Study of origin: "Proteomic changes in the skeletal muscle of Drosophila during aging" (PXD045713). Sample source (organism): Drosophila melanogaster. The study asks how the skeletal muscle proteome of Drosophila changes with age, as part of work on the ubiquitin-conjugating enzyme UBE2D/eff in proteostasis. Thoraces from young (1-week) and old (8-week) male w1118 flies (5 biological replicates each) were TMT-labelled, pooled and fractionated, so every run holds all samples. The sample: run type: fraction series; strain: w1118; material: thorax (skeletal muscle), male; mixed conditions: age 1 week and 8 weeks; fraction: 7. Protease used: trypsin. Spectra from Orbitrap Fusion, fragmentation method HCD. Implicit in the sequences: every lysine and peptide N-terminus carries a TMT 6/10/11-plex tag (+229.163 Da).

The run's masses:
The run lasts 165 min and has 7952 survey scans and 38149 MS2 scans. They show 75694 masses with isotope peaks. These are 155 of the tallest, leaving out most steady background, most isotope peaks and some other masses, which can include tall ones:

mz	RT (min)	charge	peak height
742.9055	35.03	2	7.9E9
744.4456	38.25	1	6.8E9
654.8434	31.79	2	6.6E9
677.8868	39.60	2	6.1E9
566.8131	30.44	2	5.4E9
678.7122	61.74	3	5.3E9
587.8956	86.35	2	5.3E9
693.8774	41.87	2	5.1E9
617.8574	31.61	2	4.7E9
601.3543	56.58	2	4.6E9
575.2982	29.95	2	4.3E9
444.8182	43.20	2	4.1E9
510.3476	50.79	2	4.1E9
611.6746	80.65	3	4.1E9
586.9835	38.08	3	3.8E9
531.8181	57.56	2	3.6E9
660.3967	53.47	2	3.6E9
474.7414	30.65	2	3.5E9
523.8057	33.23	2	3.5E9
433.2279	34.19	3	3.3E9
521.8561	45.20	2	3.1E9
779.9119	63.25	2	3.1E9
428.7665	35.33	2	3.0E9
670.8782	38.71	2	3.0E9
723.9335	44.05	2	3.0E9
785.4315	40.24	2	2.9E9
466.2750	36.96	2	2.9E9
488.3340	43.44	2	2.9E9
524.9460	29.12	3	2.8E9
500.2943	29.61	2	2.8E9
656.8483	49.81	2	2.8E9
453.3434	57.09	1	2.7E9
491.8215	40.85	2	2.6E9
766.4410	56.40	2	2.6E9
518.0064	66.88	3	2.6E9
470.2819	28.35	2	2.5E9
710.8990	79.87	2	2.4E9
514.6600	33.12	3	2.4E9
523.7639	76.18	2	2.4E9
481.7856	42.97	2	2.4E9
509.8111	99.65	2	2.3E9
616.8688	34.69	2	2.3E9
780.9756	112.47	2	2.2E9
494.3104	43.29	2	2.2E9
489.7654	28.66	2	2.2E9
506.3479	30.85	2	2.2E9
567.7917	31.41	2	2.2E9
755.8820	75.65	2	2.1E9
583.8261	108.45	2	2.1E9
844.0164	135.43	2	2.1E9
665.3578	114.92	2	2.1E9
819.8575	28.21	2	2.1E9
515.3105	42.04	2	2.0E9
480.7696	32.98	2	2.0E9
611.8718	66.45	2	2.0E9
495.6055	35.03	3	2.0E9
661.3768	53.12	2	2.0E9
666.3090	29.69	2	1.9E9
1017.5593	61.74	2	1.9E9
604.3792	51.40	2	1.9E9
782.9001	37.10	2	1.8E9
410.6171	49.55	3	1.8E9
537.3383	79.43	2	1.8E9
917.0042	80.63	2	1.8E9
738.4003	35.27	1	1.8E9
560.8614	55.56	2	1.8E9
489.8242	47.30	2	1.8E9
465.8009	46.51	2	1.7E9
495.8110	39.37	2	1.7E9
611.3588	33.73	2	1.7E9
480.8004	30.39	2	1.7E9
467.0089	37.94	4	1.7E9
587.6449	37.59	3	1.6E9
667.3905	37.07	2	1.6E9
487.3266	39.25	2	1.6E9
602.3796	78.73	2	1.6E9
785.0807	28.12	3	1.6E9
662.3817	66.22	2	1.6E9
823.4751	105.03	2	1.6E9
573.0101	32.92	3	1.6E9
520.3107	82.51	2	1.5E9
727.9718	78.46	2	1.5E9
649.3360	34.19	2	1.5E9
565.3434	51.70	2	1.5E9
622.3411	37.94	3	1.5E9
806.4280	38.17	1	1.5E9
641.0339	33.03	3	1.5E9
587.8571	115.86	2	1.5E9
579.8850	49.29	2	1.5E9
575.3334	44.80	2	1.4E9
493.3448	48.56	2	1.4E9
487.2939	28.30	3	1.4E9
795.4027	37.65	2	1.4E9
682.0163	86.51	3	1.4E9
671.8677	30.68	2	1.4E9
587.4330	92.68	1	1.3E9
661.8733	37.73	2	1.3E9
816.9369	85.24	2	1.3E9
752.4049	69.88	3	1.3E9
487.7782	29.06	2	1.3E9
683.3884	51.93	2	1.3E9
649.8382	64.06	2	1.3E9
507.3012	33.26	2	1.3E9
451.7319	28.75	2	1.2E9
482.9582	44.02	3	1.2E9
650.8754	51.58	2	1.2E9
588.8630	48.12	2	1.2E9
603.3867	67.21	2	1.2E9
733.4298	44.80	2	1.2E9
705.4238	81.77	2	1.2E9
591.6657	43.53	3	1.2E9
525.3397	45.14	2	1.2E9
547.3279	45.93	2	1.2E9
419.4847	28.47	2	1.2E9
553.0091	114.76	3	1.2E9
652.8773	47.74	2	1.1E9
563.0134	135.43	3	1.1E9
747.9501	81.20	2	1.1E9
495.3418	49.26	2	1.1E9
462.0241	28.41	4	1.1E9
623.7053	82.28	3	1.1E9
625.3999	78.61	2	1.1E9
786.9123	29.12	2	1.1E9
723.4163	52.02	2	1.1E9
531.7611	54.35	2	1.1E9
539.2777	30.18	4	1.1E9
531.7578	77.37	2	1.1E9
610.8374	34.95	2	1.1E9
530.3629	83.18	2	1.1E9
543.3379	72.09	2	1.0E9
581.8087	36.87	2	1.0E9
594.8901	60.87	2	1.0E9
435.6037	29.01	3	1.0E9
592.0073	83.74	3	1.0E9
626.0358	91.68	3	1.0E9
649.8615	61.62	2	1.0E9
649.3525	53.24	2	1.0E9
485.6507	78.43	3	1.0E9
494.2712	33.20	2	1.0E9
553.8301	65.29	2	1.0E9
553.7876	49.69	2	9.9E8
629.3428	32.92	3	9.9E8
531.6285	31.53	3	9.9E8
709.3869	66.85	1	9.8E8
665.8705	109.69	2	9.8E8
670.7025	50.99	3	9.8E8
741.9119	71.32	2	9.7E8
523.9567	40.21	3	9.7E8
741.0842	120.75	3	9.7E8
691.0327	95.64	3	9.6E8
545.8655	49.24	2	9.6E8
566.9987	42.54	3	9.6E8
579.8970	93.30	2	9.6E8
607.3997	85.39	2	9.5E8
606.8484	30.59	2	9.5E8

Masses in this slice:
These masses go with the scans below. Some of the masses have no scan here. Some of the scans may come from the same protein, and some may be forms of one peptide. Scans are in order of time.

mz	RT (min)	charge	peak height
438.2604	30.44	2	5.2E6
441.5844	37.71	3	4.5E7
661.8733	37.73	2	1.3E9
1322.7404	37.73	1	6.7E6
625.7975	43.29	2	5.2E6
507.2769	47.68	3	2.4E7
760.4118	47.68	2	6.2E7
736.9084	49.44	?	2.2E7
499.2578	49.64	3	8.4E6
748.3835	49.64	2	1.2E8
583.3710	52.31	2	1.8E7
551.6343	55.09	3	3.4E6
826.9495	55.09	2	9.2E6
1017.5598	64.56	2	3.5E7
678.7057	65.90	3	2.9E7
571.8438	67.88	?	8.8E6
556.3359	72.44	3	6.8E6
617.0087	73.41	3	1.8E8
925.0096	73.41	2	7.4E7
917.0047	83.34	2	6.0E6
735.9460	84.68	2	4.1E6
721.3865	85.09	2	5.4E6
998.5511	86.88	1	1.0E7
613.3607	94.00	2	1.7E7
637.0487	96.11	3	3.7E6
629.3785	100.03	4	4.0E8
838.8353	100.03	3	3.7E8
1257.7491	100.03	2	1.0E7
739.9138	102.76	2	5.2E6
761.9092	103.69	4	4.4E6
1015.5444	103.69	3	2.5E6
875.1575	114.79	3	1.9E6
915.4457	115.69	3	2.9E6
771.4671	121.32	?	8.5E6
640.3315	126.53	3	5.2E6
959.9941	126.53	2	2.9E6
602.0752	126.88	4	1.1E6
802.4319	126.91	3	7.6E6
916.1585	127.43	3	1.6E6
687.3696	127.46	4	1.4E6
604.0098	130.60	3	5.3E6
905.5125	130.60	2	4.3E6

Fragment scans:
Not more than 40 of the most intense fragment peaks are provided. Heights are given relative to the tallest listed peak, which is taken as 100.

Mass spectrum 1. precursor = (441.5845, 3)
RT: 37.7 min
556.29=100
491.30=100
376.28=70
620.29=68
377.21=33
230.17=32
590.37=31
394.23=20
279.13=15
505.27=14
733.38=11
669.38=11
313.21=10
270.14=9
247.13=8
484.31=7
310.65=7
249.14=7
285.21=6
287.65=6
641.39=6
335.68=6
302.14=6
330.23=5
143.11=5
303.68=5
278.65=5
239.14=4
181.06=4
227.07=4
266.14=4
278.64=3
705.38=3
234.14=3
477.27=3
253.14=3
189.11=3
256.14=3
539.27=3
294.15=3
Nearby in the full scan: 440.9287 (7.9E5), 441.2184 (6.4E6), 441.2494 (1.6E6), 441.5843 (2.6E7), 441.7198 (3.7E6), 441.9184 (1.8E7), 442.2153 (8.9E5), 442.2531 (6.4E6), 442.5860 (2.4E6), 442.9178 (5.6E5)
Likeliest peptide: M[Oxidation]QDLVDK
Probability: 0.99
Source protein: Myosin heavy chain, muscle (Mhc, P05661)
What each peak is:
  230.17 cleaved tag
  376.28 y1
  377.21 b1
  477.27 a2
  491.30 y2
  505.27 b2
  556.29 b3-CH4SO
  590.37 y3
  620.29 b3
  669.38 b4-CH4SO
  705.38 a4
  733.38 b4

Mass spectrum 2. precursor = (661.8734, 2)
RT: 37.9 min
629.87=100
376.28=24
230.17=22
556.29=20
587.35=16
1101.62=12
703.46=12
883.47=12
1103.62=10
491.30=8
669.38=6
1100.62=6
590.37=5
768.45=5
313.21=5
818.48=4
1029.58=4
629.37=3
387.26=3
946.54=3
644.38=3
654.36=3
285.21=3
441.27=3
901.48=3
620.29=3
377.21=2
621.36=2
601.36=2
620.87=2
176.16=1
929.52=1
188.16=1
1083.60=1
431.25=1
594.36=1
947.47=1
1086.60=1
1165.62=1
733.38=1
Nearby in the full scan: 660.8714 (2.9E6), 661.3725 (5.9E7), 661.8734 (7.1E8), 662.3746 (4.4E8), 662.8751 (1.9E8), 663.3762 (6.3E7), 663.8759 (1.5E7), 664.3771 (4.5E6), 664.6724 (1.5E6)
The same neutral mass as scan 1, at another charge and at about the same time. Shared peaks include that scan's b1, b3, b4, y1, y2 and y3.
Likeliest peptide: M[Oxidation]QDLVDK
Probability: 0.99
Source protein: Myosin heavy chain, muscle (Mhc, P05661)
What each peak is:
  230.17 cleaved tag
  376.28 y1
  377.21 b1
  441.27 b2-CH4SO
  491.30 y2
  556.29 b3-CH4SO
  590.37 y3
  620.29 b3
  629.87 parent-CH4SO^2
  669.38 b4-CH4SO
  703.46 y4
  733.38 b4
  768.45 b5-CH4SO
  818.48 y5
  883.47 b6-CH4SO
  929.52 y6-NH3
  946.54 y6
  947.47 b6

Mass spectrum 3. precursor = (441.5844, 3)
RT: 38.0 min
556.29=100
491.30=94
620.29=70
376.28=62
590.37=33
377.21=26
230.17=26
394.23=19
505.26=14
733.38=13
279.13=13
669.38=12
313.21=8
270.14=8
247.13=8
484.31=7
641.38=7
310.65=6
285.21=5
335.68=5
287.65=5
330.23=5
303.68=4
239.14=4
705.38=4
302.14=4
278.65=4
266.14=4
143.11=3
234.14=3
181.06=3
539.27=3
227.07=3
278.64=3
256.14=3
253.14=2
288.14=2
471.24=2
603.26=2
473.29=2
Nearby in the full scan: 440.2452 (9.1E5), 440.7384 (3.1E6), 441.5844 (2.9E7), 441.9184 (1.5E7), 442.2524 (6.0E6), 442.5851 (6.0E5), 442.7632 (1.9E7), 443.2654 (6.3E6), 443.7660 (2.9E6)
Same precursor as scan 1 and at about the same time. Recurring here: that scan's b1, b2, b3, b4, y1, y2 and y3.
Likeliest peptide: M[Oxidation]QDLVDK
Probability: 0.99
Source protein: Myosin heavy chain, muscle (Mhc, P05661)
What each peak is:
  230.17 cleaved tag
  376.28 y1
  377.21 b1
  473.29 y2-H2O
  491.30 y2
  505.26 b2
  556.29 b3-CH4SO
  590.37 y3
  603.26 b3-NH3
  620.29 b3
  669.38 b4-CH4SO
  705.38 a4
  733.38 b4

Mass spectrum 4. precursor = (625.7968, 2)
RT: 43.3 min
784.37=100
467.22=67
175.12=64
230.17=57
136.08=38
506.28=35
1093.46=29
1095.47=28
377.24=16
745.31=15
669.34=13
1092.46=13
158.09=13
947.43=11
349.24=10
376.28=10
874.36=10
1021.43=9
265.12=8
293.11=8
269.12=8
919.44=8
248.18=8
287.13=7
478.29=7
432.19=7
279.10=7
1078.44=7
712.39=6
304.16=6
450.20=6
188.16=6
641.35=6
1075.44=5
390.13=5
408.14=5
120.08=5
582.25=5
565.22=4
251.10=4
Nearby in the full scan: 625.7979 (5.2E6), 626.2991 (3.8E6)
Likeliest peptide: FEYDYER
Probability: 0.99
Source protein: Probable ubiquitin carboxyl-terminal hydrolase FAF (faf, P55824)
What each peak is:
  120.08 imm. F
  136.08 imm. Y
  158.09 y1-NH3
  175.12 y1
  230.17 cleaved tag
  251.10 internal-YD-CO
  265.12 internal-EY-CO
  279.10 internal-YD
  287.13 y2-NH3
  293.11 internal-EY
  304.16 y2
  349.24 a1
  377.24 b1
  390.13 internal-EYD-H2O
  408.14 internal-EYD
  450.20 y3-NH3
  467.22 y3
  478.29 a2
  506.28 b2
  565.22 y4-NH3
  582.25 y4
  641.35 a3
  669.34 b3
  745.31 y5
  784.37 b4
  874.36 y6
  919.44 a5
  947.43 b5

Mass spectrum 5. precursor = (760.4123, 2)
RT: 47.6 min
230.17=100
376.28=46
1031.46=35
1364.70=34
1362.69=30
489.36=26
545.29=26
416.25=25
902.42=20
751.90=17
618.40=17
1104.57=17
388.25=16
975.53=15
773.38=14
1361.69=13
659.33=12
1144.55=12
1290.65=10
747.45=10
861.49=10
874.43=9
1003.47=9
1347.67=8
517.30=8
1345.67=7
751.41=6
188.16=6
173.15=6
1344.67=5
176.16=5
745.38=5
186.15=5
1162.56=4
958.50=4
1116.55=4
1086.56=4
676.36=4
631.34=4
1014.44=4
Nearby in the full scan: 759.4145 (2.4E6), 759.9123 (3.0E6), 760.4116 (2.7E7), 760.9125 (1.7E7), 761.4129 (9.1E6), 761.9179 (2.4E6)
Likeliest peptide: WENNEEIK
Probability: 0.99
Source protein: N-acyl-aliphatic-L-amino acid amidohydrolase (CG6726, Q7JUX5)
What each peak is:
  230.17 cleaved tag
  376.28 y1
  388.25 a1
  416.25 b1
  489.36 y2
  517.30 a2
  545.29 b2
  618.40 y3
  631.34 a3
  659.33 b3
  745.38 a4
  747.45 y4
  751.41 parent-H2O^2
  751.90 parent-NH3^2
  773.38 b4
  861.49 y5
  874.43 a5
  902.42 b5
  958.50 y6-NH3
  975.53 y6
  1003.47 a6
  1014.44 b6-NH3
  1031.46 b6
  1086.56 y7-H2O
  1104.57 y7
  1116.55 a7
  1144.55 b7

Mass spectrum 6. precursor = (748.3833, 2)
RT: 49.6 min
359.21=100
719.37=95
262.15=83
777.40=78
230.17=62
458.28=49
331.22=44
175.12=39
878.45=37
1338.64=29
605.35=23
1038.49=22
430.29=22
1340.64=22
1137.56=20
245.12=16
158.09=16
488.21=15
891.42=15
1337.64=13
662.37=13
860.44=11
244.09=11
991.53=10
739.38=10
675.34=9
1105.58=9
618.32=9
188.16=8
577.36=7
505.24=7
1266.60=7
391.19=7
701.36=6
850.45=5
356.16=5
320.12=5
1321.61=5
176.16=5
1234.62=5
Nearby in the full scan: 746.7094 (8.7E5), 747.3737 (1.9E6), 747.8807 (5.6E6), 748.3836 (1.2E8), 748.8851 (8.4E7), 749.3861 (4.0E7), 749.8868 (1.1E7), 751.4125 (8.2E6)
Likeliest peptide: EVFGDTLNESR
Probability: 0.99
Source protein: GH08630p (Ktl, Q9VDH3)
What each peak is:
  158.09 y1-NH3
  175.12 y1
  230.17 cleaved tag
  244.09 internal-NE
  245.12 y2-NH3
  262.15 y2
  320.12 internal-FGD
  331.22 a1
  359.21 b1
  391.19 y3
  430.29 a2
  458.28 b2
  488.21 y4-NH3
  505.24 y4
  577.36 a3
  605.35 b3
  618.32 y5
  662.37 b4
  701.36 y6-H2O
  719.37 y6
  739.38 parent-H2O^2
  777.40 b5
  850.45 a6
  860.44 b6-H2O
  878.45 b6
  891.42 y8
  991.53 b7
  1038.49 y9
  1105.58 b8
  1137.56 y10
  1234.62 b9

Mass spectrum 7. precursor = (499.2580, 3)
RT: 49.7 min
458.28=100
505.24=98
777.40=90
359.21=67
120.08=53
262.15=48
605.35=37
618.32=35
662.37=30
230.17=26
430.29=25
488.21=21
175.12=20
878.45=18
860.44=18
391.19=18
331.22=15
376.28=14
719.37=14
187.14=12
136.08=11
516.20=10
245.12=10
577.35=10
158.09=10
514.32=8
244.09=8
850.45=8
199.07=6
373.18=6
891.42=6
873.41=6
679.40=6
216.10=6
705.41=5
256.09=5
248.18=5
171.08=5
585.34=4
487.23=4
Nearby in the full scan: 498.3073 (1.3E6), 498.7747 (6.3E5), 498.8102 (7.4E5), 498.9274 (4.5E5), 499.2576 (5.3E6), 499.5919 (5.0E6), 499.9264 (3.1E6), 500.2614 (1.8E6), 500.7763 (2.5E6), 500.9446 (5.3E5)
Same neutral mass as scan 6, at another charge and at about the same time. Shared peaks include scan 6's b6, y1, y2, y3, y4, y5, y6 and y8.
Likeliest peptide: EVFGDTLNESR
Probability: 0.99
Source protein: GH08630p (Ktl, Q9VDH3)
What each peak is:
  120.08 imm. F
  158.09 y1-NH3
  175.12 y1
  216.10 internal-NE-CO
  230.17 cleaved tag
  244.09 internal-NE
  245.12 y2-NH3
  262.15 y2
  331.22 a1
  359.21 b1
  373.18 y3-H2O
  391.19 y3
  430.29 a2
  458.28 b2
  487.23 y4-H2O
  488.21 y4-NH3
  505.24 y4
  577.35 a3
  605.35 b3
  618.32 y5
  662.37 b4
  719.37 y6
  777.40 b5
  850.45 a6
  860.44 b6-H2O
  873.41 y8-H2O
  878.45 b6
  891.42 y8

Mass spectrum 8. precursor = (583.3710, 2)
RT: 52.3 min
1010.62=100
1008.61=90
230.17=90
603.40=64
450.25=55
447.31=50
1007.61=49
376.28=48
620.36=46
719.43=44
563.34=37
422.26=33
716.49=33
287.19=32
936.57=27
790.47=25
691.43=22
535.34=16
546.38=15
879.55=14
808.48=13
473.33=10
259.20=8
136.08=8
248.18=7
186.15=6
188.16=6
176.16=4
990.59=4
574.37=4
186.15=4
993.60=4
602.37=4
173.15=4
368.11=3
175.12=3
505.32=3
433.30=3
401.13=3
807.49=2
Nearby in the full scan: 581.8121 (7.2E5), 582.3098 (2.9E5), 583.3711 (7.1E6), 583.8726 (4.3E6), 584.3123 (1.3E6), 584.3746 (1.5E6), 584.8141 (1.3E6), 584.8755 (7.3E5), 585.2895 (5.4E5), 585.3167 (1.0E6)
Likeliest peptide: GYLGVAK
Probability: 0.99
Source protein: U1 small nuclear ribonucleoprotein 70 kDa (snRNP-U1-70K, P17133)
What each peak is:
  136.08 imm. Y
  230.17 cleaved tag
  259.20 a1
  287.19 b1
  376.28 y1
  422.26 a2
  447.31 y2
  450.25 b2
  535.34 a3
  546.38 y3
  563.34 b3
  574.37 parent-H2O^2
  603.40 y4
  620.36 b4
  691.43 a5
  716.49 y5
  719.43 b5
  790.47 b6
  879.55 y6

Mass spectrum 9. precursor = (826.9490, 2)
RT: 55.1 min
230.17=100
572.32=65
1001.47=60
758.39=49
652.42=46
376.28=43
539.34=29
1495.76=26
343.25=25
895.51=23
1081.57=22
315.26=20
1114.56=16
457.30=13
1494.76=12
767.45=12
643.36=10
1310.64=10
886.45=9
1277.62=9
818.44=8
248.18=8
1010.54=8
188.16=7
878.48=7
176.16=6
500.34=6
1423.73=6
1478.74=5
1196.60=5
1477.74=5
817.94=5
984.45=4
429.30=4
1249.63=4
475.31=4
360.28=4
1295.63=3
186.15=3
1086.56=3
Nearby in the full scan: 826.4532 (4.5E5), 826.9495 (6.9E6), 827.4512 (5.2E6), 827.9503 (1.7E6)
Likeliest peptide: LNDADQDLYK
Probability: 0.99
Source protein: G protein-coupled receptor kinase 1 (Gprk1, P32865)
What each peak is:
  230.17 cleaved tag
  315.26 a1
  343.25 b1
  376.28 y1
  429.30 a2
  457.30 b2
  539.34 y2
  572.32 b3
  643.36 b4
  652.42 y3
  758.39 b5
  767.45 y4
  817.94 parent-H2O^2
  818.44 parent-NH3^2
  878.48 y5-NH3
  886.45 b6
  895.51 y5
  984.45 b7-NH3
  1001.47 b7
  1010.54 y6
  1081.57 y7
  1086.56 a8
  1114.56 b8
  1196.60 y8
  1249.63 a9
  1277.62 b9
  1310.64 y9

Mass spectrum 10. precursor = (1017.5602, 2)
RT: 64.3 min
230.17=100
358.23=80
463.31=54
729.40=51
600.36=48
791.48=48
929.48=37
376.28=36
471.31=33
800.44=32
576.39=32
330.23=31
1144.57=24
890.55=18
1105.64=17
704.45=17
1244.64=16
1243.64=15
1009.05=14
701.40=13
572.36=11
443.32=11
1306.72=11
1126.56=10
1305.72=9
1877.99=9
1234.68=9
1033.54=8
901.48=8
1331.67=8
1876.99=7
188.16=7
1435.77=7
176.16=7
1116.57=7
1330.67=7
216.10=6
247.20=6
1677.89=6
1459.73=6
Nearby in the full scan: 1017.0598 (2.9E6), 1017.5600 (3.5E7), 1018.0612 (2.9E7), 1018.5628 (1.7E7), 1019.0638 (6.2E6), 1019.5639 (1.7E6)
Likeliest peptide: QLEEAESQVSQLSK
Probability: 0.99
Source protein: Myosin heavy chain, muscle (Mhc, P05661)
What each peak is:
  216.10 internal-SQ
  230.17 cleaved tag
  330.23 a1
  358.23 b1
  376.28 y1
  443.32 a2
  463.31 y2
  471.31 b2
  572.36 a3
  576.39 y3
  600.36 b3
  701.40 a4
  704.45 y4
  729.40 b4
  791.48 y5
  800.44 b5
  890.55 y6
  901.48 a6
  929.48 b6
  1009.05 parent-NH3^2
  1105.64 y8
  1116.57 a8
  1126.56 b8-H2O
  1144.57 b8
  1234.68 y9
  1243.64 b9
  1244.64 b9 isotope
  1305.72 y10
  1306.72 y10 isotope
  1330.67 b10
  1331.67 b10 isotope

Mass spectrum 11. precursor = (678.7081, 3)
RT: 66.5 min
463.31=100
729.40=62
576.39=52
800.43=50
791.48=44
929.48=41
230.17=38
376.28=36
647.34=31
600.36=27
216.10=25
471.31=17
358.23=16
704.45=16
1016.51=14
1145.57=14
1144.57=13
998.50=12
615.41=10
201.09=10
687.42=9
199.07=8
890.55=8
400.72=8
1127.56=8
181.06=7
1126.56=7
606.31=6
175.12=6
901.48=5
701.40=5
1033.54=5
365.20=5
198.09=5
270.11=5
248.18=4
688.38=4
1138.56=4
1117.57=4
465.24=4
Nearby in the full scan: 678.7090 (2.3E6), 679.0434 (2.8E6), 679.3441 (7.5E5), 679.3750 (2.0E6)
Same neutral mass as scan 10, in a different charge state, but 2 min later. Shared peaks include that scan's b6, b8, y1, y2, y3, y4, y5 and y6.
Likeliest peptide: QLEEAESQVSQLSK
Probability: 0.99
Source protein: Myosin heavy chain, muscle (Mhc, P05661)
What each peak is:
  198.09 internal-SQ-H2O
  201.09 internal-EA
  216.10 internal-SQ
  230.17 cleaved tag
  358.23 b1
  376.28 y1
  463.31 y2
  471.31 b2
  576.39 y3
  600.36 b3
  687.42 y4-NH3
  701.40 a4
  704.45 y4
  729.40 b4
  791.48 y5
  800.43 b5
  890.55 y6
  901.48 a6
  929.48 b6
  998.50 b7-H2O
  1016.51 b7
  1126.56 b8-H2O
  1127.56 b8-H2O isotope
  1144.57 b8
  1145.57 b8 isotope

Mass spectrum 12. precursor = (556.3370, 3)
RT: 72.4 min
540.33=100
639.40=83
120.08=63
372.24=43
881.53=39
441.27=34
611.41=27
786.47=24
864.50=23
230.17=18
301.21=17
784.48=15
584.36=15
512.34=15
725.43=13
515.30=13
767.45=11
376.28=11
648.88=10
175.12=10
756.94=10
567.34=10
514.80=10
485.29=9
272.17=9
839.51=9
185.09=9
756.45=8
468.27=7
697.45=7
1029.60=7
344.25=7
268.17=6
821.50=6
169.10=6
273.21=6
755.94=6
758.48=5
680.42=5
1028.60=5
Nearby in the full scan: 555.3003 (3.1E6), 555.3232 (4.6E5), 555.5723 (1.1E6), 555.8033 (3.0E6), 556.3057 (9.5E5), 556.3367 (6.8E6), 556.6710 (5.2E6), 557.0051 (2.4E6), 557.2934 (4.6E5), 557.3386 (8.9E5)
Likeliest peptide: not identified

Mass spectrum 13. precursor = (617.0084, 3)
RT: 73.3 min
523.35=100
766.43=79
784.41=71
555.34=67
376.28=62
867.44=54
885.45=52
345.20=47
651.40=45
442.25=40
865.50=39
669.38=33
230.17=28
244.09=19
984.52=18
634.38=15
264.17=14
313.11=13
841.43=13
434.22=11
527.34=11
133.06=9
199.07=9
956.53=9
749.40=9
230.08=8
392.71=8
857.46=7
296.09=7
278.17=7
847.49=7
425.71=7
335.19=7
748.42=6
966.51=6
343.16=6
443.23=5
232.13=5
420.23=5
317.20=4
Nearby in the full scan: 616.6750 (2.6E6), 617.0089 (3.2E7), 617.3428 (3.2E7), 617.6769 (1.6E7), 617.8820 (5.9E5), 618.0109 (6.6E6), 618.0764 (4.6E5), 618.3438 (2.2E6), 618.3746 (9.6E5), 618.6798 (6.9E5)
Likeliest peptide: DPLNDTVVDQFK
Probability: 0.99
Source protein: Myosin heavy chain, muscle (Mhc, P05661)
What each peak is:
  230.08 internal-ND
  230.17 cleaved tag
  244.09 internal-DQ
  317.20 a1
  343.16 internal-LND
  345.20 b1
  376.28 y1
  442.25 b2
  523.35 y2
  527.34 a3
  555.34 b3
  634.38 y3-NH3
  651.40 y3
  669.38 b4
  748.42 y4-H2O
  749.40 y4-NH3
  766.43 y4
  784.41 b5
  847.49 y5-H2O
  857.46 a6
  865.50 y5
  867.44 b6-H2O
  885.45 b6
  956.53 a7
  966.51 b7-H2O
  984.52 b7

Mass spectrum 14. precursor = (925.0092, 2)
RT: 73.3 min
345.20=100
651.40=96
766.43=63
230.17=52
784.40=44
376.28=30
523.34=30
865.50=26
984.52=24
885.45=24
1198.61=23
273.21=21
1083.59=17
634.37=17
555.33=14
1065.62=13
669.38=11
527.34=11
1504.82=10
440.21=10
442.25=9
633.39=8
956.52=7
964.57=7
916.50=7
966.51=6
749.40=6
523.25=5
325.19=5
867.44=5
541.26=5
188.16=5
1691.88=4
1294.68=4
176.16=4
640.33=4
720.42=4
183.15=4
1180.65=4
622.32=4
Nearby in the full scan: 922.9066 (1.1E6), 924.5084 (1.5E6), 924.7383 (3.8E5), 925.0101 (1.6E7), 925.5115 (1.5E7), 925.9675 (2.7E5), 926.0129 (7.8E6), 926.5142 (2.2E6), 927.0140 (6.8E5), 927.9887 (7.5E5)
The same neutral mass as scan 13, at another charge and at about the same time. The peaks in common include scan 13's b5, b6, b7, y1, y2, y3, y4 and y5.
Likeliest peptide: DPLNDTVVDQFK
Probability: 0.99
Source protein: Myosin heavy chain, muscle (Mhc, P05661)
What each peak is:
  230.17 cleaved tag
  325.19 internal-PLN
  345.20 b1
  376.28 y1
  440.21 internal-PLND
  442.25 b2
  523.34 y2
  527.34 a3
  541.26 internal-PLNDT
  555.33 b3
  633.39 y3-H2O
  634.37 y3-NH3
  640.33 internal-PLNDTV
  651.40 y3
  669.38 b4
  749.40 y4-NH3
  766.43 y4
  784.40 b5
  865.50 y5
  867.44 b6-H2O
  885.45 b6
  916.50 parent-NH3^2
  956.52 a7
  964.57 y6
  966.51 b7-H2O
  984.52 b7
  1065.62 y7
  1083.59 b8
  1180.65 y8
  1198.61 b9
  1294.68 y9
  1504.82 y11

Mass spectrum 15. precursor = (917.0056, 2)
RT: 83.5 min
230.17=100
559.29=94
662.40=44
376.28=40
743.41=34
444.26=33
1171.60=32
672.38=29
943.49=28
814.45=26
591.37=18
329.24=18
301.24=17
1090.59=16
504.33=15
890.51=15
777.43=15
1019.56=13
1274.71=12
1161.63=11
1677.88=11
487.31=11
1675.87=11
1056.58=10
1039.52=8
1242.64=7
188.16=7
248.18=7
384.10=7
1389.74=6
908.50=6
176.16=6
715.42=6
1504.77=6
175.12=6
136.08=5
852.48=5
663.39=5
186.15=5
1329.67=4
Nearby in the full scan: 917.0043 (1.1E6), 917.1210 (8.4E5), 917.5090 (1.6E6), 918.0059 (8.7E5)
Likeliest peptide: VDDLAAELDASQK
Probability: 0.99
Source protein: Myosin heavy chain, muscle (Mhc, P05661)
What each peak is:
  230.17 cleaved tag
  301.24 a1
  329.24 b1
  376.28 y1
  444.26 b2
  487.31 y2-NH3
  504.33 y2
  559.29 b3
  591.37 y3
  662.40 y4
  672.38 b4
  715.42 a5
  743.41 b5
  777.43 y5
  814.45 b6
  890.51 y6
  908.50 parent-NH3^2
  943.49 b7
  1019.56 y7
  1056.58 b8
  1090.59 y8
  1161.63 y9
  1171.60 b9
  1242.64 b10
  1274.71 y10
  1329.67 b11
  1389.74 y11
  1504.77 y12

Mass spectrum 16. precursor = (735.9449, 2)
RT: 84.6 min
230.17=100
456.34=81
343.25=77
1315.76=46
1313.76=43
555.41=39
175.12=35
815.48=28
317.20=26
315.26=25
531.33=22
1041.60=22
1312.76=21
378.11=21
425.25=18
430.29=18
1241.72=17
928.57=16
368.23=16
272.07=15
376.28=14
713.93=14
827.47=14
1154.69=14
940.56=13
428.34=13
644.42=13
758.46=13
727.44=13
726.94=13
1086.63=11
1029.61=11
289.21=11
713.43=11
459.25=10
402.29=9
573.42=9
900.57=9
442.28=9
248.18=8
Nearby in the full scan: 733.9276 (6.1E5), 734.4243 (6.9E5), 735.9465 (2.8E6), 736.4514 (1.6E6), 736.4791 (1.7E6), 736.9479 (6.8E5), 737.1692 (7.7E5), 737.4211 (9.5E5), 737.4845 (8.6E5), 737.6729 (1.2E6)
Likeliest peptide: SLTLNGLTGPIR
Probability: 0.99
Source protein: Grik, isoform C (Grik, A0A0B4KHJ0)
What each peak is:
  175.12 y1
  230.17 cleaved tag
  289.21 a1
  317.20 b1
  368.23 y3-NH3
  402.29 a2
  425.25 y4-NH3
  430.29 b2
  442.28 y4
  531.33 b3
  644.42 b4
  713.43 y7
  726.94 parent-H2O^2
  727.44 parent-NH3^2
  758.46 b5
  815.48 b6
  827.47 y8
  900.57 a7
  928.57 b7
  940.56 y9
  1029.61 b8
  1041.60 y10
  1086.63 b9
  1154.69 y11

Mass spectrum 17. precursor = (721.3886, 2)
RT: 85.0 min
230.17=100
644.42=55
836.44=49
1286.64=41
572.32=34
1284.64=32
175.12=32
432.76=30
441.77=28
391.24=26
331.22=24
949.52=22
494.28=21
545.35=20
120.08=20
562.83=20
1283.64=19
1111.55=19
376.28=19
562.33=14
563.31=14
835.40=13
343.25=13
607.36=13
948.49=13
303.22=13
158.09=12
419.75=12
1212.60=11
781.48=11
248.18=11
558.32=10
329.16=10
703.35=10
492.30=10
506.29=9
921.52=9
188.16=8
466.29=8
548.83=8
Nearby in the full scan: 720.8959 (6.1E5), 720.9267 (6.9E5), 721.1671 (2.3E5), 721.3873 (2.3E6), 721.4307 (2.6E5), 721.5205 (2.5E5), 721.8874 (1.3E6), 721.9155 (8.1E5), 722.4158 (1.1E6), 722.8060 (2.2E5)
Likeliest peptide: TYLDNLFNGR
Probability: 0.99
Source protein: IP09473p (Dmel\CG14259, Q9VB79)
What each peak is:
  120.08 imm. F
  158.09 y1-NH3
  175.12 y1
  230.17 cleaved tag
  303.22 a1
  329.16 y3-NH3
  331.22 b1
  466.29 a2
  494.28 b2
  607.36 b3
  703.35 y6-NH3
  835.40 y7
  836.44 b5
  921.52 a6
  948.49 y8
  949.52 b6
  1111.55 y9

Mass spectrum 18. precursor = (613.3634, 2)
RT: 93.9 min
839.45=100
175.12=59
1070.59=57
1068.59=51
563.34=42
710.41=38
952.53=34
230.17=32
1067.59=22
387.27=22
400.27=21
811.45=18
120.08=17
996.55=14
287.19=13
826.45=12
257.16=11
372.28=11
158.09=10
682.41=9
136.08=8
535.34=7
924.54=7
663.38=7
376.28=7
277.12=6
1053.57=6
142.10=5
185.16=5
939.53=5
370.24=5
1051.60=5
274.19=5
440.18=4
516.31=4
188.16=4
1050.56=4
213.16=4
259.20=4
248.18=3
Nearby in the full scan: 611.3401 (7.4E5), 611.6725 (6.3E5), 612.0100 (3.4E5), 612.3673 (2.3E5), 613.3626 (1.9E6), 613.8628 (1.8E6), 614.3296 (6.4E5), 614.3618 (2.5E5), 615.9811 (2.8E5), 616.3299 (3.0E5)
Likeliest peptide: GLYFELVR
Probability: 0.99
Source protein: Mitochondrial potassium channel ATP-binding subunit (Dmel\CG1824, Q9VYL5)
What each peak is:
  120.08 imm. F
  136.08 imm. Y
  158.09 y1-NH3
  175.12 y1
  185.16 internal-LV-CO
  213.16 internal-LV
  230.17 cleaved tag
  257.16 y2-NH3
  259.20 a1
  274.19 y2
  277.12 internal-FE
  287.19 b1
  370.24 y3-NH3
  372.28 a2
  387.27 y3
  400.27 b2
  440.18 internal-YFE
  516.31 y4
  535.34 a3
  563.34 b3
  663.38 y5
  682.41 a4
  710.41 b4
  811.45 a5
  826.45 y6
  839.45 b5
  924.54 a6
  939.53 y7
  952.53 b6
  1051.60 b7

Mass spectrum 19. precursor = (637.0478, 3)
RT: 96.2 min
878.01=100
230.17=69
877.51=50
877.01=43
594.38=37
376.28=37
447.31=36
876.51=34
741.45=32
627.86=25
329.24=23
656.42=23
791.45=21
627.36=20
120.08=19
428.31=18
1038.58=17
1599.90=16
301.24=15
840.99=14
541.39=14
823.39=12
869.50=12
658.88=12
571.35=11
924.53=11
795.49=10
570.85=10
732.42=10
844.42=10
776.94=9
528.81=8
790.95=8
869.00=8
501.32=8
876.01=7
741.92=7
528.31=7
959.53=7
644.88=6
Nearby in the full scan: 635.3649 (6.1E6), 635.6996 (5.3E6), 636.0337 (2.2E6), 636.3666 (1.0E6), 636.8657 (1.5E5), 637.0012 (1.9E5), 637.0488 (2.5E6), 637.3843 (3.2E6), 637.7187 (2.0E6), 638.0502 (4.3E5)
Likeliest peptide: VVLDRENIFFAK
Probability: 0.99
Source protein: Ubiquitin carboxyl-terminal hydrolase (Uch-L5, Q9XZ61)
What each peak is:
  120.08 imm. F
  230.17 cleaved tag
  301.24 a1
  329.24 b1
  376.28 y1
  428.31 b2
  447.31 y2
  528.31 b7^2
  528.81 b7^2 isotope
  541.39 b3
  594.38 y3
  627.36 y8^2
  627.86 y8^2 isotope
  656.42 b4
  732.42 y10-H2O^2
  741.45 y4
  790.95 y11^2
  795.49 b5-NH3
  924.53 b6-NH3
  1038.58 b7-NH3

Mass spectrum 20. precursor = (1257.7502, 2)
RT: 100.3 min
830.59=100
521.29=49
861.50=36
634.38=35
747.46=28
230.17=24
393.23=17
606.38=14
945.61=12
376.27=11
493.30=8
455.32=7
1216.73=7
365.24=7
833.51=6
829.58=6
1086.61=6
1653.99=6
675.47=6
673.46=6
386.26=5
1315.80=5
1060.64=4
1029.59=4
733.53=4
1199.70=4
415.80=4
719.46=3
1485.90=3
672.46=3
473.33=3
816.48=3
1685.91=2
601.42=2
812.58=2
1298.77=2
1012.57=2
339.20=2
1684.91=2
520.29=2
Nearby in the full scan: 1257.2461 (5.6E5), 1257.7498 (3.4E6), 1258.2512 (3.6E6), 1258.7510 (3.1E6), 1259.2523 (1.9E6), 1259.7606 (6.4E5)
Likeliest peptide: YQILNPAGIVGVDDPKK
Probability: 0.99
Source protein: a variant or close relative of Myosin heavy chain, muscle (Mhc, P05661)
What each peak is:
  230.17 cleaved tag
  339.20 internal-PAGI
  365.24 a1
  376.27 y1
  393.23 b1
  455.32 internal-PK
  493.30 a2
  521.29 b2
  606.38 a3
  634.38 b3
  719.46 a4
  733.53 y2
  747.46 b4
  812.58 y3-H2O
  830.59 y3
  833.51 a5
  861.50 b5
  945.61 y4
  1012.57 b7-NH3
  1029.59 b7
  1060.64 y5
  1086.61 b8
  1199.70 b9
  1216.73 y7
  1298.77 b10
  1315.80 y8
  1485.90 y10
  1653.99 y12
  1684.91 b14
  1685.91 b14 isotope

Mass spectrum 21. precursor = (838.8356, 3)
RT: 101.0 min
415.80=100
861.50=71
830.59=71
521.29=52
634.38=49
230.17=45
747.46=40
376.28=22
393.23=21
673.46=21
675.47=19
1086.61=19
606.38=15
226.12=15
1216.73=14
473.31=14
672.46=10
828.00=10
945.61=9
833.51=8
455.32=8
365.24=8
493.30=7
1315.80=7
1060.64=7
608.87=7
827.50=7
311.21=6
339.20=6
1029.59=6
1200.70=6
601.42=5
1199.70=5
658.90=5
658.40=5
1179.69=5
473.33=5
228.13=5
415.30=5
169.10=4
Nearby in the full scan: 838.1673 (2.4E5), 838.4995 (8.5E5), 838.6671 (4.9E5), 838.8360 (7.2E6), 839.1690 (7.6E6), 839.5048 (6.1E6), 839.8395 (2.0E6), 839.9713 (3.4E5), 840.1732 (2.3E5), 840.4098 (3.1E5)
Same neutral mass as scan 20, at another charge. Shared peaks include that scan's b8, b9, y1, y3, y4, y5, y7 and y8.
Likeliest peptide: YQILNPAGIVGVDDPKK
Probability: 0.99
Source protein: a variant or close relative of Myosin heavy chain, muscle (Mhc, P05661)
What each peak is:
  169.10 internal-PA
  226.12 internal-PAG
  228.13 internal-LN
  230.17 cleaved tag
  339.20 internal-PAGI
  365.24 a1
  376.28 y1
  393.23 b1
  415.80 y3^2
  455.32 internal-PK
  473.31 y4^2
  493.30 a2
  521.29 b2
  606.38 a3
  608.87 y7^2
  634.38 b3
  658.40 y8^2
  658.90 y8^2 isotope
  747.46 b4
  827.50 y12^2
  828.00 y12^2 isotope
  830.59 y3
  833.51 a5
  861.50 b5
  945.61 y4
  1029.59 b7
  1060.64 y5
  1086.61 b8
  1199.70 b9
  1200.70 b9 isotope
  1216.73 y7
  1315.80 y8

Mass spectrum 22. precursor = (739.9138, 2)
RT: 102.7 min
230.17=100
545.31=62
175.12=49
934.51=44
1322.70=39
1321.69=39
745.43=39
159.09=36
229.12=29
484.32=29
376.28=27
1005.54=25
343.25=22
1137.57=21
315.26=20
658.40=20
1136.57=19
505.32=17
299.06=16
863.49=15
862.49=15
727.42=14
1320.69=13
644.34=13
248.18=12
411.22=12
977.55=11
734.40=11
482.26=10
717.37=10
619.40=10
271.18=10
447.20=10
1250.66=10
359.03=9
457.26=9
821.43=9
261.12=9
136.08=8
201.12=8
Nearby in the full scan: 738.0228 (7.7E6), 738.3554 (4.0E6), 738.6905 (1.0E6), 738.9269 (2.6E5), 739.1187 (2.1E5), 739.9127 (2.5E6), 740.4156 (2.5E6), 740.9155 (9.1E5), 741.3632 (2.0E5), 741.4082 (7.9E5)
Likeliest peptide: LSDISPYWLR
Probability: 0.99
Source protein: Mitochondrial potassium channel ATP-binding subunit (Dmel\CG1824, Q9VYL5)
What each peak is:
  136.08 imm. Y
  159.09 imm. W
  175.12 y1
  201.12 internal-IS
  229.12 internal-DI
  230.17 cleaved tag
  261.12 internal-PY
  271.18 y2-NH3
  315.26 a1
  343.25 b1
  411.22 y6^2
  447.20 internal-PYW
  457.26 y3-NH3
  545.31 b3
  658.40 b4
  717.37 y5-NH3
  727.42 b5-H2O
  734.40 y5
  745.43 b5
  821.43 y6
  934.51 y7
  977.55 a7
  1005.54 b7
  1136.57 y9
  1137.57 y9 isotope

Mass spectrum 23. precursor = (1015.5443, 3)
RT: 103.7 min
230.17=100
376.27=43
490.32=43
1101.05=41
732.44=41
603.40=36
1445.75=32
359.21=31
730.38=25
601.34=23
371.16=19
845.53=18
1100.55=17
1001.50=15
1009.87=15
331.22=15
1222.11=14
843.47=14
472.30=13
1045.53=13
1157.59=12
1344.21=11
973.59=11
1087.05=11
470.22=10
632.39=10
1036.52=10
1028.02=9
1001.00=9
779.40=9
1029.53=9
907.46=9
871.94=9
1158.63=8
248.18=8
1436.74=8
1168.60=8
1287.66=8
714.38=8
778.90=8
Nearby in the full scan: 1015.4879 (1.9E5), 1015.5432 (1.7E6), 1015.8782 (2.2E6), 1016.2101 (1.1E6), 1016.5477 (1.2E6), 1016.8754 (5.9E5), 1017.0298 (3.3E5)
Likeliest peptide: ELEELGERLEEAGGATSAQIELNK
Probability: 0.99
Source protein: Myosin heavy chain, muscle (Mhc, P05661)
What each peak is:
  230.17 cleaved tag
  331.22 a1
  359.21 b1
  376.27 y1
  472.30 b2
  490.32 y2
  601.34 b3
  603.40 y3
  714.38 b10^2
  730.38 b4
  732.44 y4
  778.90 b11^2
  779.40 b11^2 isotope
  843.47 b5
  845.53 y5
  973.59 y6
  1001.00 b17^2
  1001.50 b17^2 isotope
  1009.87 parent-NH3^3
  1028.02 b18-NH3^2
  1029.53 b7
  1036.52 b18^2
  1100.55 b19^2
  1101.05 b19^2 isotope
  1168.60 b8-NH3

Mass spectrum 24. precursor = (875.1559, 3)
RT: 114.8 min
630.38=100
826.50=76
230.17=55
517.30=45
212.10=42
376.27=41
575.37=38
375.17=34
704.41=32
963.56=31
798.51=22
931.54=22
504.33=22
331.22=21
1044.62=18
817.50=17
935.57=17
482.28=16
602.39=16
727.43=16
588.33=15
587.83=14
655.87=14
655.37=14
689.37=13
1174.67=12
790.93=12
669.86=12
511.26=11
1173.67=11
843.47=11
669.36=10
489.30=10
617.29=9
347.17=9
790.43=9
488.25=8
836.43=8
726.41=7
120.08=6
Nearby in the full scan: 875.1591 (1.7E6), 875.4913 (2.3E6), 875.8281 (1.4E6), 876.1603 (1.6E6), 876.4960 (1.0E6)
Likeliest peptide: TWLPVHPNYLELNLEAQK
Probability: 0.99
Source protein: alpha-glucosidase (CG14935, A9UND4)
What each peak is:
  212.10 internal-PN
  230.17 cleaved tag
  331.22 b1
  375.17 internal-PNY
  376.27 y1
  482.28 b6^2
  488.25 internal-PNYL
  489.30 a2
  504.33 y2
  517.30 b2
  575.37 y3
  587.83 b8^2
  588.33 b8^2 isotope
  602.39 a3
  617.29 internal-PNYLE
  630.38 b3
  669.36 b9^2
  669.86 b9^2 isotope
  704.41 y4
  727.43 b4
  790.43 b11^2
  790.93 b11^2 isotope
  798.51 a5
  817.50 y5
  826.50 b5
  931.54 y6
  935.57 a6
  963.56 b6
  1044.62 y7
  1173.67 y8
  1174.67 y8 isotope

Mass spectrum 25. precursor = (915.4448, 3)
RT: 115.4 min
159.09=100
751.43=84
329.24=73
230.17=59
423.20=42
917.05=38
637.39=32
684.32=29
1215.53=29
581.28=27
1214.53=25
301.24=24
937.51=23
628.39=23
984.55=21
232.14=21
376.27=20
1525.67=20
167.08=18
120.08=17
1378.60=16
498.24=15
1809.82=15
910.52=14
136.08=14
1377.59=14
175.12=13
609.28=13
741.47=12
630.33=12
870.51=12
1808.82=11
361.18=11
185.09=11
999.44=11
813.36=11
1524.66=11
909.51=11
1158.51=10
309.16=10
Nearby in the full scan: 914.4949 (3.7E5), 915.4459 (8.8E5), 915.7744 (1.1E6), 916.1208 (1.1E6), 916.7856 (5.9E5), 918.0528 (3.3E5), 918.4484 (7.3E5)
Likeliest peptide: VPPNNWPSVFYGSAWEWHEGR
Probability: 0.99
Source protein: alpha-glucosidase (CG14935, A9UND4)
What each peak is:
  120.08 imm. F
  136.08 imm. Y
  159.09 imm. W
  167.08 internal-PS-H2O
  175.12 y1
  185.09 internal-PS
  230.17 cleaved tag
  232.14 y2
  301.24 a1
  309.16 internal-PPN
  329.24 b1
  361.18 y3
  423.20 internal-PPNN
  498.24 y4
  609.28 internal-PPNNW
  637.39 b4
  684.32 y5
  751.43 b5
  813.36 y6
  909.51 a6
  937.51 b6
  999.44 y7
  1214.53 y10
  1215.53 y10 isotope
  1377.59 y11
  1378.60 y11 isotope
  1524.66 y12

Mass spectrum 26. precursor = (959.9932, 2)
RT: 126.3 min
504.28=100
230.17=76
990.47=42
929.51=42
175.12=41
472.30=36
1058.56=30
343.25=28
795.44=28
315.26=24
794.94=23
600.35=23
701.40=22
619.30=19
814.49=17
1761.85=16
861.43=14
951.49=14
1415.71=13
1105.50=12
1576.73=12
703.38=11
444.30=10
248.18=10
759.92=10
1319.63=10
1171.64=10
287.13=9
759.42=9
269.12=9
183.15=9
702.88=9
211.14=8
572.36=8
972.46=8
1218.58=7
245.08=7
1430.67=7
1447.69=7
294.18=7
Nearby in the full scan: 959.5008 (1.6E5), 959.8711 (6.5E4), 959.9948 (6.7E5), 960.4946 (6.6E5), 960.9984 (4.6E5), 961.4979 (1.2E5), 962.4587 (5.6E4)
Likeliest peptide: LEQTLDELEDSLER
Probability: 0.99
Source protein: Myosin heavy chain, muscle (Mhc, P05661)
What each peak is:
  175.12 y1
  230.17 cleaved tag
  245.08 internal-DE
  287.13 y2-NH3
  315.26 a1
  343.25 b1
  444.30 a2
  472.30 b2
  504.28 y4
  572.36 a3
  600.35 b3
  619.30 y5
  701.40 b4
  814.49 b5
  861.43 y7
  929.51 b6
  972.46 y8-H2O
  990.47 y8
  1058.56 b7
  1105.50 y9
  1171.64 b8
  1218.58 y10
  1319.63 y11
  1415.71 b10
  1430.67 y12-NH3
  1447.69 y12
  1576.73 y13

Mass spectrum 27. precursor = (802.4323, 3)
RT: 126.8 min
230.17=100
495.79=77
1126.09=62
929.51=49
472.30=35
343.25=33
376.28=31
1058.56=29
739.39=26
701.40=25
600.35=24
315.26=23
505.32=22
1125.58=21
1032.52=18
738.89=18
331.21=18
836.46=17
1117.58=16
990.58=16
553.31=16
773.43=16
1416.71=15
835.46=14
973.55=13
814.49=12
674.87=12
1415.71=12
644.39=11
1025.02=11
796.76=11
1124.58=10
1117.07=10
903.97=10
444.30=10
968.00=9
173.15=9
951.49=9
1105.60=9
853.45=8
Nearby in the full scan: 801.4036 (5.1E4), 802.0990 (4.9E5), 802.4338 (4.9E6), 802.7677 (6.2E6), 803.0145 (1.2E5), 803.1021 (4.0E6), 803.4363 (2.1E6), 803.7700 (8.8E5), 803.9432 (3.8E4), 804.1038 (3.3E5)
Against scan 26, the neutral mass is about 486.30 Da heavier. Shared peaks include scan 26's b1, b2, b3, b4, b5, b6, b7 and b10. Moved by the same mass: scan 26's y4 to 990.58 (y6 here), y5 to 1105.60 (y7 here).
Likeliest peptide: LEQTLDELEDSLEREK
Probability: 0.99
Source protein: Myosin heavy chain, muscle (Mhc, P05661)
What each peak is:
  230.17 cleaved tag
  315.26 a1
  331.21 y3^2
  343.25 b1
  376.28 y1
  444.30 a2
  472.30 b2
  495.79 y6^2
  505.32 y2
  553.31 y7^2
  600.35 b3
  644.39 y3-NH3
  701.40 b4
  738.89 y10^2
  739.39 y10^2 isotope
  773.43 y4-NH3
  796.76 parent-NH3^3
  814.49 b5
  929.51 b6
  973.55 y6-NH3
  990.58 y6
  1058.56 b7
  1105.60 y7
  1415.71 b10
  1416.71 b10 isotope

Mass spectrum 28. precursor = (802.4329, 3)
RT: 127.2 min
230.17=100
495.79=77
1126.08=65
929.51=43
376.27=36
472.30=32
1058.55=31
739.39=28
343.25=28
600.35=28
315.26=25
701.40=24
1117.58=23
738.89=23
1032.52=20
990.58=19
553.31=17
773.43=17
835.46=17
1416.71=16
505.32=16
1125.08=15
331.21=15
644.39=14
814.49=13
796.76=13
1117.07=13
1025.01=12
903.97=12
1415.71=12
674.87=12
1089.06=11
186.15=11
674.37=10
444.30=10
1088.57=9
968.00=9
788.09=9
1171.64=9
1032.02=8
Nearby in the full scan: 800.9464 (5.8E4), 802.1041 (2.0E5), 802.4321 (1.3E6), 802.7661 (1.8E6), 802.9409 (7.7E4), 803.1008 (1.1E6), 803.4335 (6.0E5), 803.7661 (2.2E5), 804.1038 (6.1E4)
Same precursor as scan 27 and at about the same time. Shared peaks include that scan's b10, y1, y2, y3^2, y6, y6^2, y7^2 and y10^2.
Likeliest peptide: LEQTLDELEDSLEREK
Probability: 0.99
Source protein: Myosin heavy chain, muscle (Mhc, P05661)
What each peak is:
  230.17 cleaved tag
  315.26 a1
  331.21 y3^2
  343.25 b1
  376.27 y1
  444.30 a2
  472.30 b2
  495.79 y6^2
  505.32 y2
  553.31 y7^2
  600.35 b3
  644.39 y3-NH3
  674.37 y9^2
  674.87 y9^2 isotope
  701.40 b4
  738.89 y10^2
  739.39 y10^2 isotope
  773.43 y4-NH3
  796.76 parent-NH3^3
  814.49 b5
  929.51 b6
  990.58 y6
  1032.02 y15^2
  1032.52 y15^2 isotope
  1058.55 b7
  1088.57 y7-NH3
  1171.64 b8
  1415.71 b10
  1416.71 b10 isotope

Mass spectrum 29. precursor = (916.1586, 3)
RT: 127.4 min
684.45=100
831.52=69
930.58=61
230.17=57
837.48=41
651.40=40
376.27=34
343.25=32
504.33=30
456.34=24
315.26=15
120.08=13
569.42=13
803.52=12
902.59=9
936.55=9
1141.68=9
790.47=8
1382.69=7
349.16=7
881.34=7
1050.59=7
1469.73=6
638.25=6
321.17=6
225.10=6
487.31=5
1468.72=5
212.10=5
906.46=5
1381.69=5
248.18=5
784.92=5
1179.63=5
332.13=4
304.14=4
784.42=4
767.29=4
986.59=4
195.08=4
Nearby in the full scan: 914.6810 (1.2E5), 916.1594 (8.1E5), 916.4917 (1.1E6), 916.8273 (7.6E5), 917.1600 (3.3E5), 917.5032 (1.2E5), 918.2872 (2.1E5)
Likeliest peptide: IILDFVPNHSSDENVWFQK
Probability: 0.99
Source protein: alpha-glucosidase (Mal-A6, A1Z7F1)
What each peak is:
  120.08 imm. F
  212.10 internal-PN
  225.10 internal-HS
  230.17 cleaved tag
  315.26 a1
  343.25 b1
  349.16 internal-PNH
  376.27 y1
  456.34 b2
  487.31 y2-NH3
  504.33 y2
  569.42 b3
  638.25 internal-PNHSSD
  651.40 y3
  684.45 b4
  784.42 b12^2
  784.92 b12^2 isotope
  803.52 a5
  831.52 b5
  837.48 y4
  902.59 a6
  930.58 b6
  936.55 y5
  1050.59 y6
  1141.68 b8
  1179.63 y7
  1381.69 y9
  1382.69 y9 isotope
  1468.72 y10
  1469.73 y10 isotope

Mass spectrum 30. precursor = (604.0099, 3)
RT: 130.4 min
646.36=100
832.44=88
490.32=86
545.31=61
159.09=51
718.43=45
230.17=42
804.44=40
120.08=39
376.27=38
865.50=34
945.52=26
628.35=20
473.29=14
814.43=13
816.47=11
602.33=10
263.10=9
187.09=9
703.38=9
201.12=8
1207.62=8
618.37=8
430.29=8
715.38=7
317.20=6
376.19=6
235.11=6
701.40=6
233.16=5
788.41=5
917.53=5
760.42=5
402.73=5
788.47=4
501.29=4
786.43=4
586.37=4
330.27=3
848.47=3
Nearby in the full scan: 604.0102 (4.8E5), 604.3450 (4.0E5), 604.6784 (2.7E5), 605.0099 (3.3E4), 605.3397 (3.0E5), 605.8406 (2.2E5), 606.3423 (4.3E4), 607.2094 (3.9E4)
Likeliest peptide: SLDTWLFDLNK
Probability: 0.99
Source protein: IP04187p (witty, Q9VLP0)
What each peak is:
  120.08 imm. F
  159.09 imm. W
  230.17 cleaved tag
  235.11 internal-FD-CO
  263.10 internal-FD
  317.20 b1
  376.19 internal-LFD
  376.27 y1
  430.29 b2
  473.29 y2-NH3
  490.32 y2
  545.31 b3
  586.37 y3-NH3
  618.37 a4
  628.35 b4-H2O
  646.36 b4
  701.40 y4-NH3
  718.43 y4
  804.44 a5
  814.43 b5-H2O
  832.44 b5
  848.47 y5-NH3
  865.50 y5
  917.53 a6
  945.52 b6
  1207.62 b8

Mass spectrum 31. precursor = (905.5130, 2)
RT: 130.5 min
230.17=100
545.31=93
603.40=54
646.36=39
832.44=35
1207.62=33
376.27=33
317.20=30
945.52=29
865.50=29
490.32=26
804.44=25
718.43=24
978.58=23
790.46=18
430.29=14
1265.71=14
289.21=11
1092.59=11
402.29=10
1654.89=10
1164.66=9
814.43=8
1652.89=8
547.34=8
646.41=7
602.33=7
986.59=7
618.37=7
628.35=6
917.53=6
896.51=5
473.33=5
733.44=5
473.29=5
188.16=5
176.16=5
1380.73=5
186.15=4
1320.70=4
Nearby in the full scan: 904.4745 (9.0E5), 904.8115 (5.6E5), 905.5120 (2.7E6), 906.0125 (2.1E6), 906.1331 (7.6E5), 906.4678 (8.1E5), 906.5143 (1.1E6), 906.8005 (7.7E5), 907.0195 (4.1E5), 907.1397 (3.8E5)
Same neutral mass as scan 30, in a different charge state and at about the same time. Shared peaks include scan 30's b4, b5, b6, b8, y1, y2, y4 and y5.
Likeliest peptide: SLDTWLFDLNK
Probability: 0.99
Source protein: IP04187p (witty, Q9VLP0)
What each peak is:
  230.17 cleaved tag
  289.21 a1
  317.20 b1
  376.27 y1
  402.29 a2
  430.29 b2
  473.29 y2-NH3
  490.32 y2
  545.31 b3
  603.40 y3
  618.37 a4
  628.35 b4-H2O
  646.36 b4
  718.43 y4
  804.44 a5
  814.43 b5-H2O
  832.44 b5
  865.50 y5
  896.51 parent-H2O^2
  917.53 a6
  945.52 b6
  978.58 y6
  1092.59 b7
  1164.66 y7
  1207.62 b8
  1265.71 y8
  1320.70 b9
  1380.73 y9
Apparently also in the isolation window: VFAVSGPVVTAEAM[Oxidation]SGSAMYELVR, 3+, precursor 906.13. Ions: b3 547.34, b4 646.41, b5 733.44, b6 790.46, b8 986.59

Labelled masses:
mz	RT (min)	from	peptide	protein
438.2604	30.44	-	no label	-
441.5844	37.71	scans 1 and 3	M[Oxidation]QDLVDK	Mhc
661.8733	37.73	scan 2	M[Oxidation]QDLVDK	Mhc
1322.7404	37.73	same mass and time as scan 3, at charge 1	M[Oxidation]QDLVDK	Mhc
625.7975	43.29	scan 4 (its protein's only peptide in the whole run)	FEYDYER	faf (rests on one peptide)
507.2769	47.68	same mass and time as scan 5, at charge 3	WENNEEIK	N-acyl-aliphatic-L-amino acid amidohydrolase (Q7JUX5)
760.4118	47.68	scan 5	WENNEEIK	N-acyl-aliphatic-L-amino acid amidohydrolase (Q7JUX5)
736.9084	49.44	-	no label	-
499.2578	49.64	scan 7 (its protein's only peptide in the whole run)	EVFGDTLNESR	Ktl (rests on one peptide)
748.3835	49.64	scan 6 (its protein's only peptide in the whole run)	EVFGDTLNESR	Ktl (rests on one peptide)
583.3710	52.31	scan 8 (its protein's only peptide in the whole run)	GYLGVAK	snRNP-U1-70K (rests on one peptide)
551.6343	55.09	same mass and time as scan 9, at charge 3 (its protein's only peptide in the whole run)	LNDADQDLYK	Gprk1 (rests on one peptide)
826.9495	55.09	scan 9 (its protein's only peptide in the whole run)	LNDADQDLYK	Gprk1 (rests on one peptide)
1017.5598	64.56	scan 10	QLEEAESQVSQLSK	Mhc
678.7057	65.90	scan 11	QLEEAESQVSQLSK	Mhc
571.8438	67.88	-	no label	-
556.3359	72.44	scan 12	no label	-
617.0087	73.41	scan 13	DPLNDTVVDQFK	Mhc
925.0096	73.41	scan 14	DPLNDTVVDQFK	Mhc
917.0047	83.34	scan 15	VDDLAAELDASQK	Mhc
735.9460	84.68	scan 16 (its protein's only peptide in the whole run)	SLTLNGLTGPIR	Grik (rests on one peptide)
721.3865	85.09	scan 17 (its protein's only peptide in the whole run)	TYLDNLFNGR	IP09473p (Q9VB79) (rests on one peptide)
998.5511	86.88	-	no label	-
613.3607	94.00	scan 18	GLYFELVR	Mitochondrial potassium channel ATP-binding subunit (Q9VYL5)
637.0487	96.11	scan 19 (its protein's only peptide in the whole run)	VVLDRENIFFAK	Uch-L5 (rests on one peptide)
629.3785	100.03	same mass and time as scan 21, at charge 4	YQILNPAGIVGVDDPKK	a variant or close relative of Mhc
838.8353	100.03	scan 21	YQILNPAGIVGVDDPKK	a variant or close relative of Mhc
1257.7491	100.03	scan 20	YQILNPAGIVGVDDPKK	a variant or close relative of Mhc
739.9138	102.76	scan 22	LSDISPYWLR	Mitochondrial potassium channel ATP-binding subunit (Q9VYL5)
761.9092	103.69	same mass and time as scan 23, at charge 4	ELEELGERLEEAGGATSAQIELNK	Mhc
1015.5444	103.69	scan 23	ELEELGERLEEAGGATSAQIELNK	Mhc
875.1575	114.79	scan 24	TWLPVHPNYLELNLEAQK	alpha-glucosidase (A9UND4)
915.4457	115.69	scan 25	VPPNNWPSVFYGSAWEWHEGR	alpha-glucosidase (A9UND4)
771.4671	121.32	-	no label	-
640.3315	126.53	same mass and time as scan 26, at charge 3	LEQTLDELEDSLER	Mhc
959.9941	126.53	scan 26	LEQTLDELEDSLER	Mhc
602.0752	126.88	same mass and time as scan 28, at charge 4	LEQTLDELEDSLEREK	Mhc
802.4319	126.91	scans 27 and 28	LEQTLDELEDSLEREK	Mhc
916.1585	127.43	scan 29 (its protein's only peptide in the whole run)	IILDFVPNHSSDENVWFQK	Mal-A6 (rests on one peptide)
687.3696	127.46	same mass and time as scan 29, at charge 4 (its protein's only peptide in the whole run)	IILDFVPNHSSDENVWFQK	Mal-A6 (rests on one peptide)
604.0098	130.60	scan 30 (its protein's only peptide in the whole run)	SLDTWLFDLNK	witty (rests on one peptide)
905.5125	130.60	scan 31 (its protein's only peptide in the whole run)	SLDTWLFDLNK	witty (rests on one peptide)

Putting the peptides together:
- Scans 1, 2, 3, 10, 11, 13, 14, 15, 20, 21, 23, 26, 27 and 28: 8 peptides of Myosin heavy chain, muscle (Mhc, P05661) or of its close relatives.
- Scans 18 and 22: 2 peptides of Mitochondrial potassium channel ATP-binding subunit (Dmel\CG1824, Q9VYL5). These scans cover residues 528-537 and 691-698 of its 761 residues.
- Scans 24 and 25: 2 peptides of alpha-glucosidase (CG14935, A9UND4). These scans cover residues 168-188 and 457-474 of its 583 residues.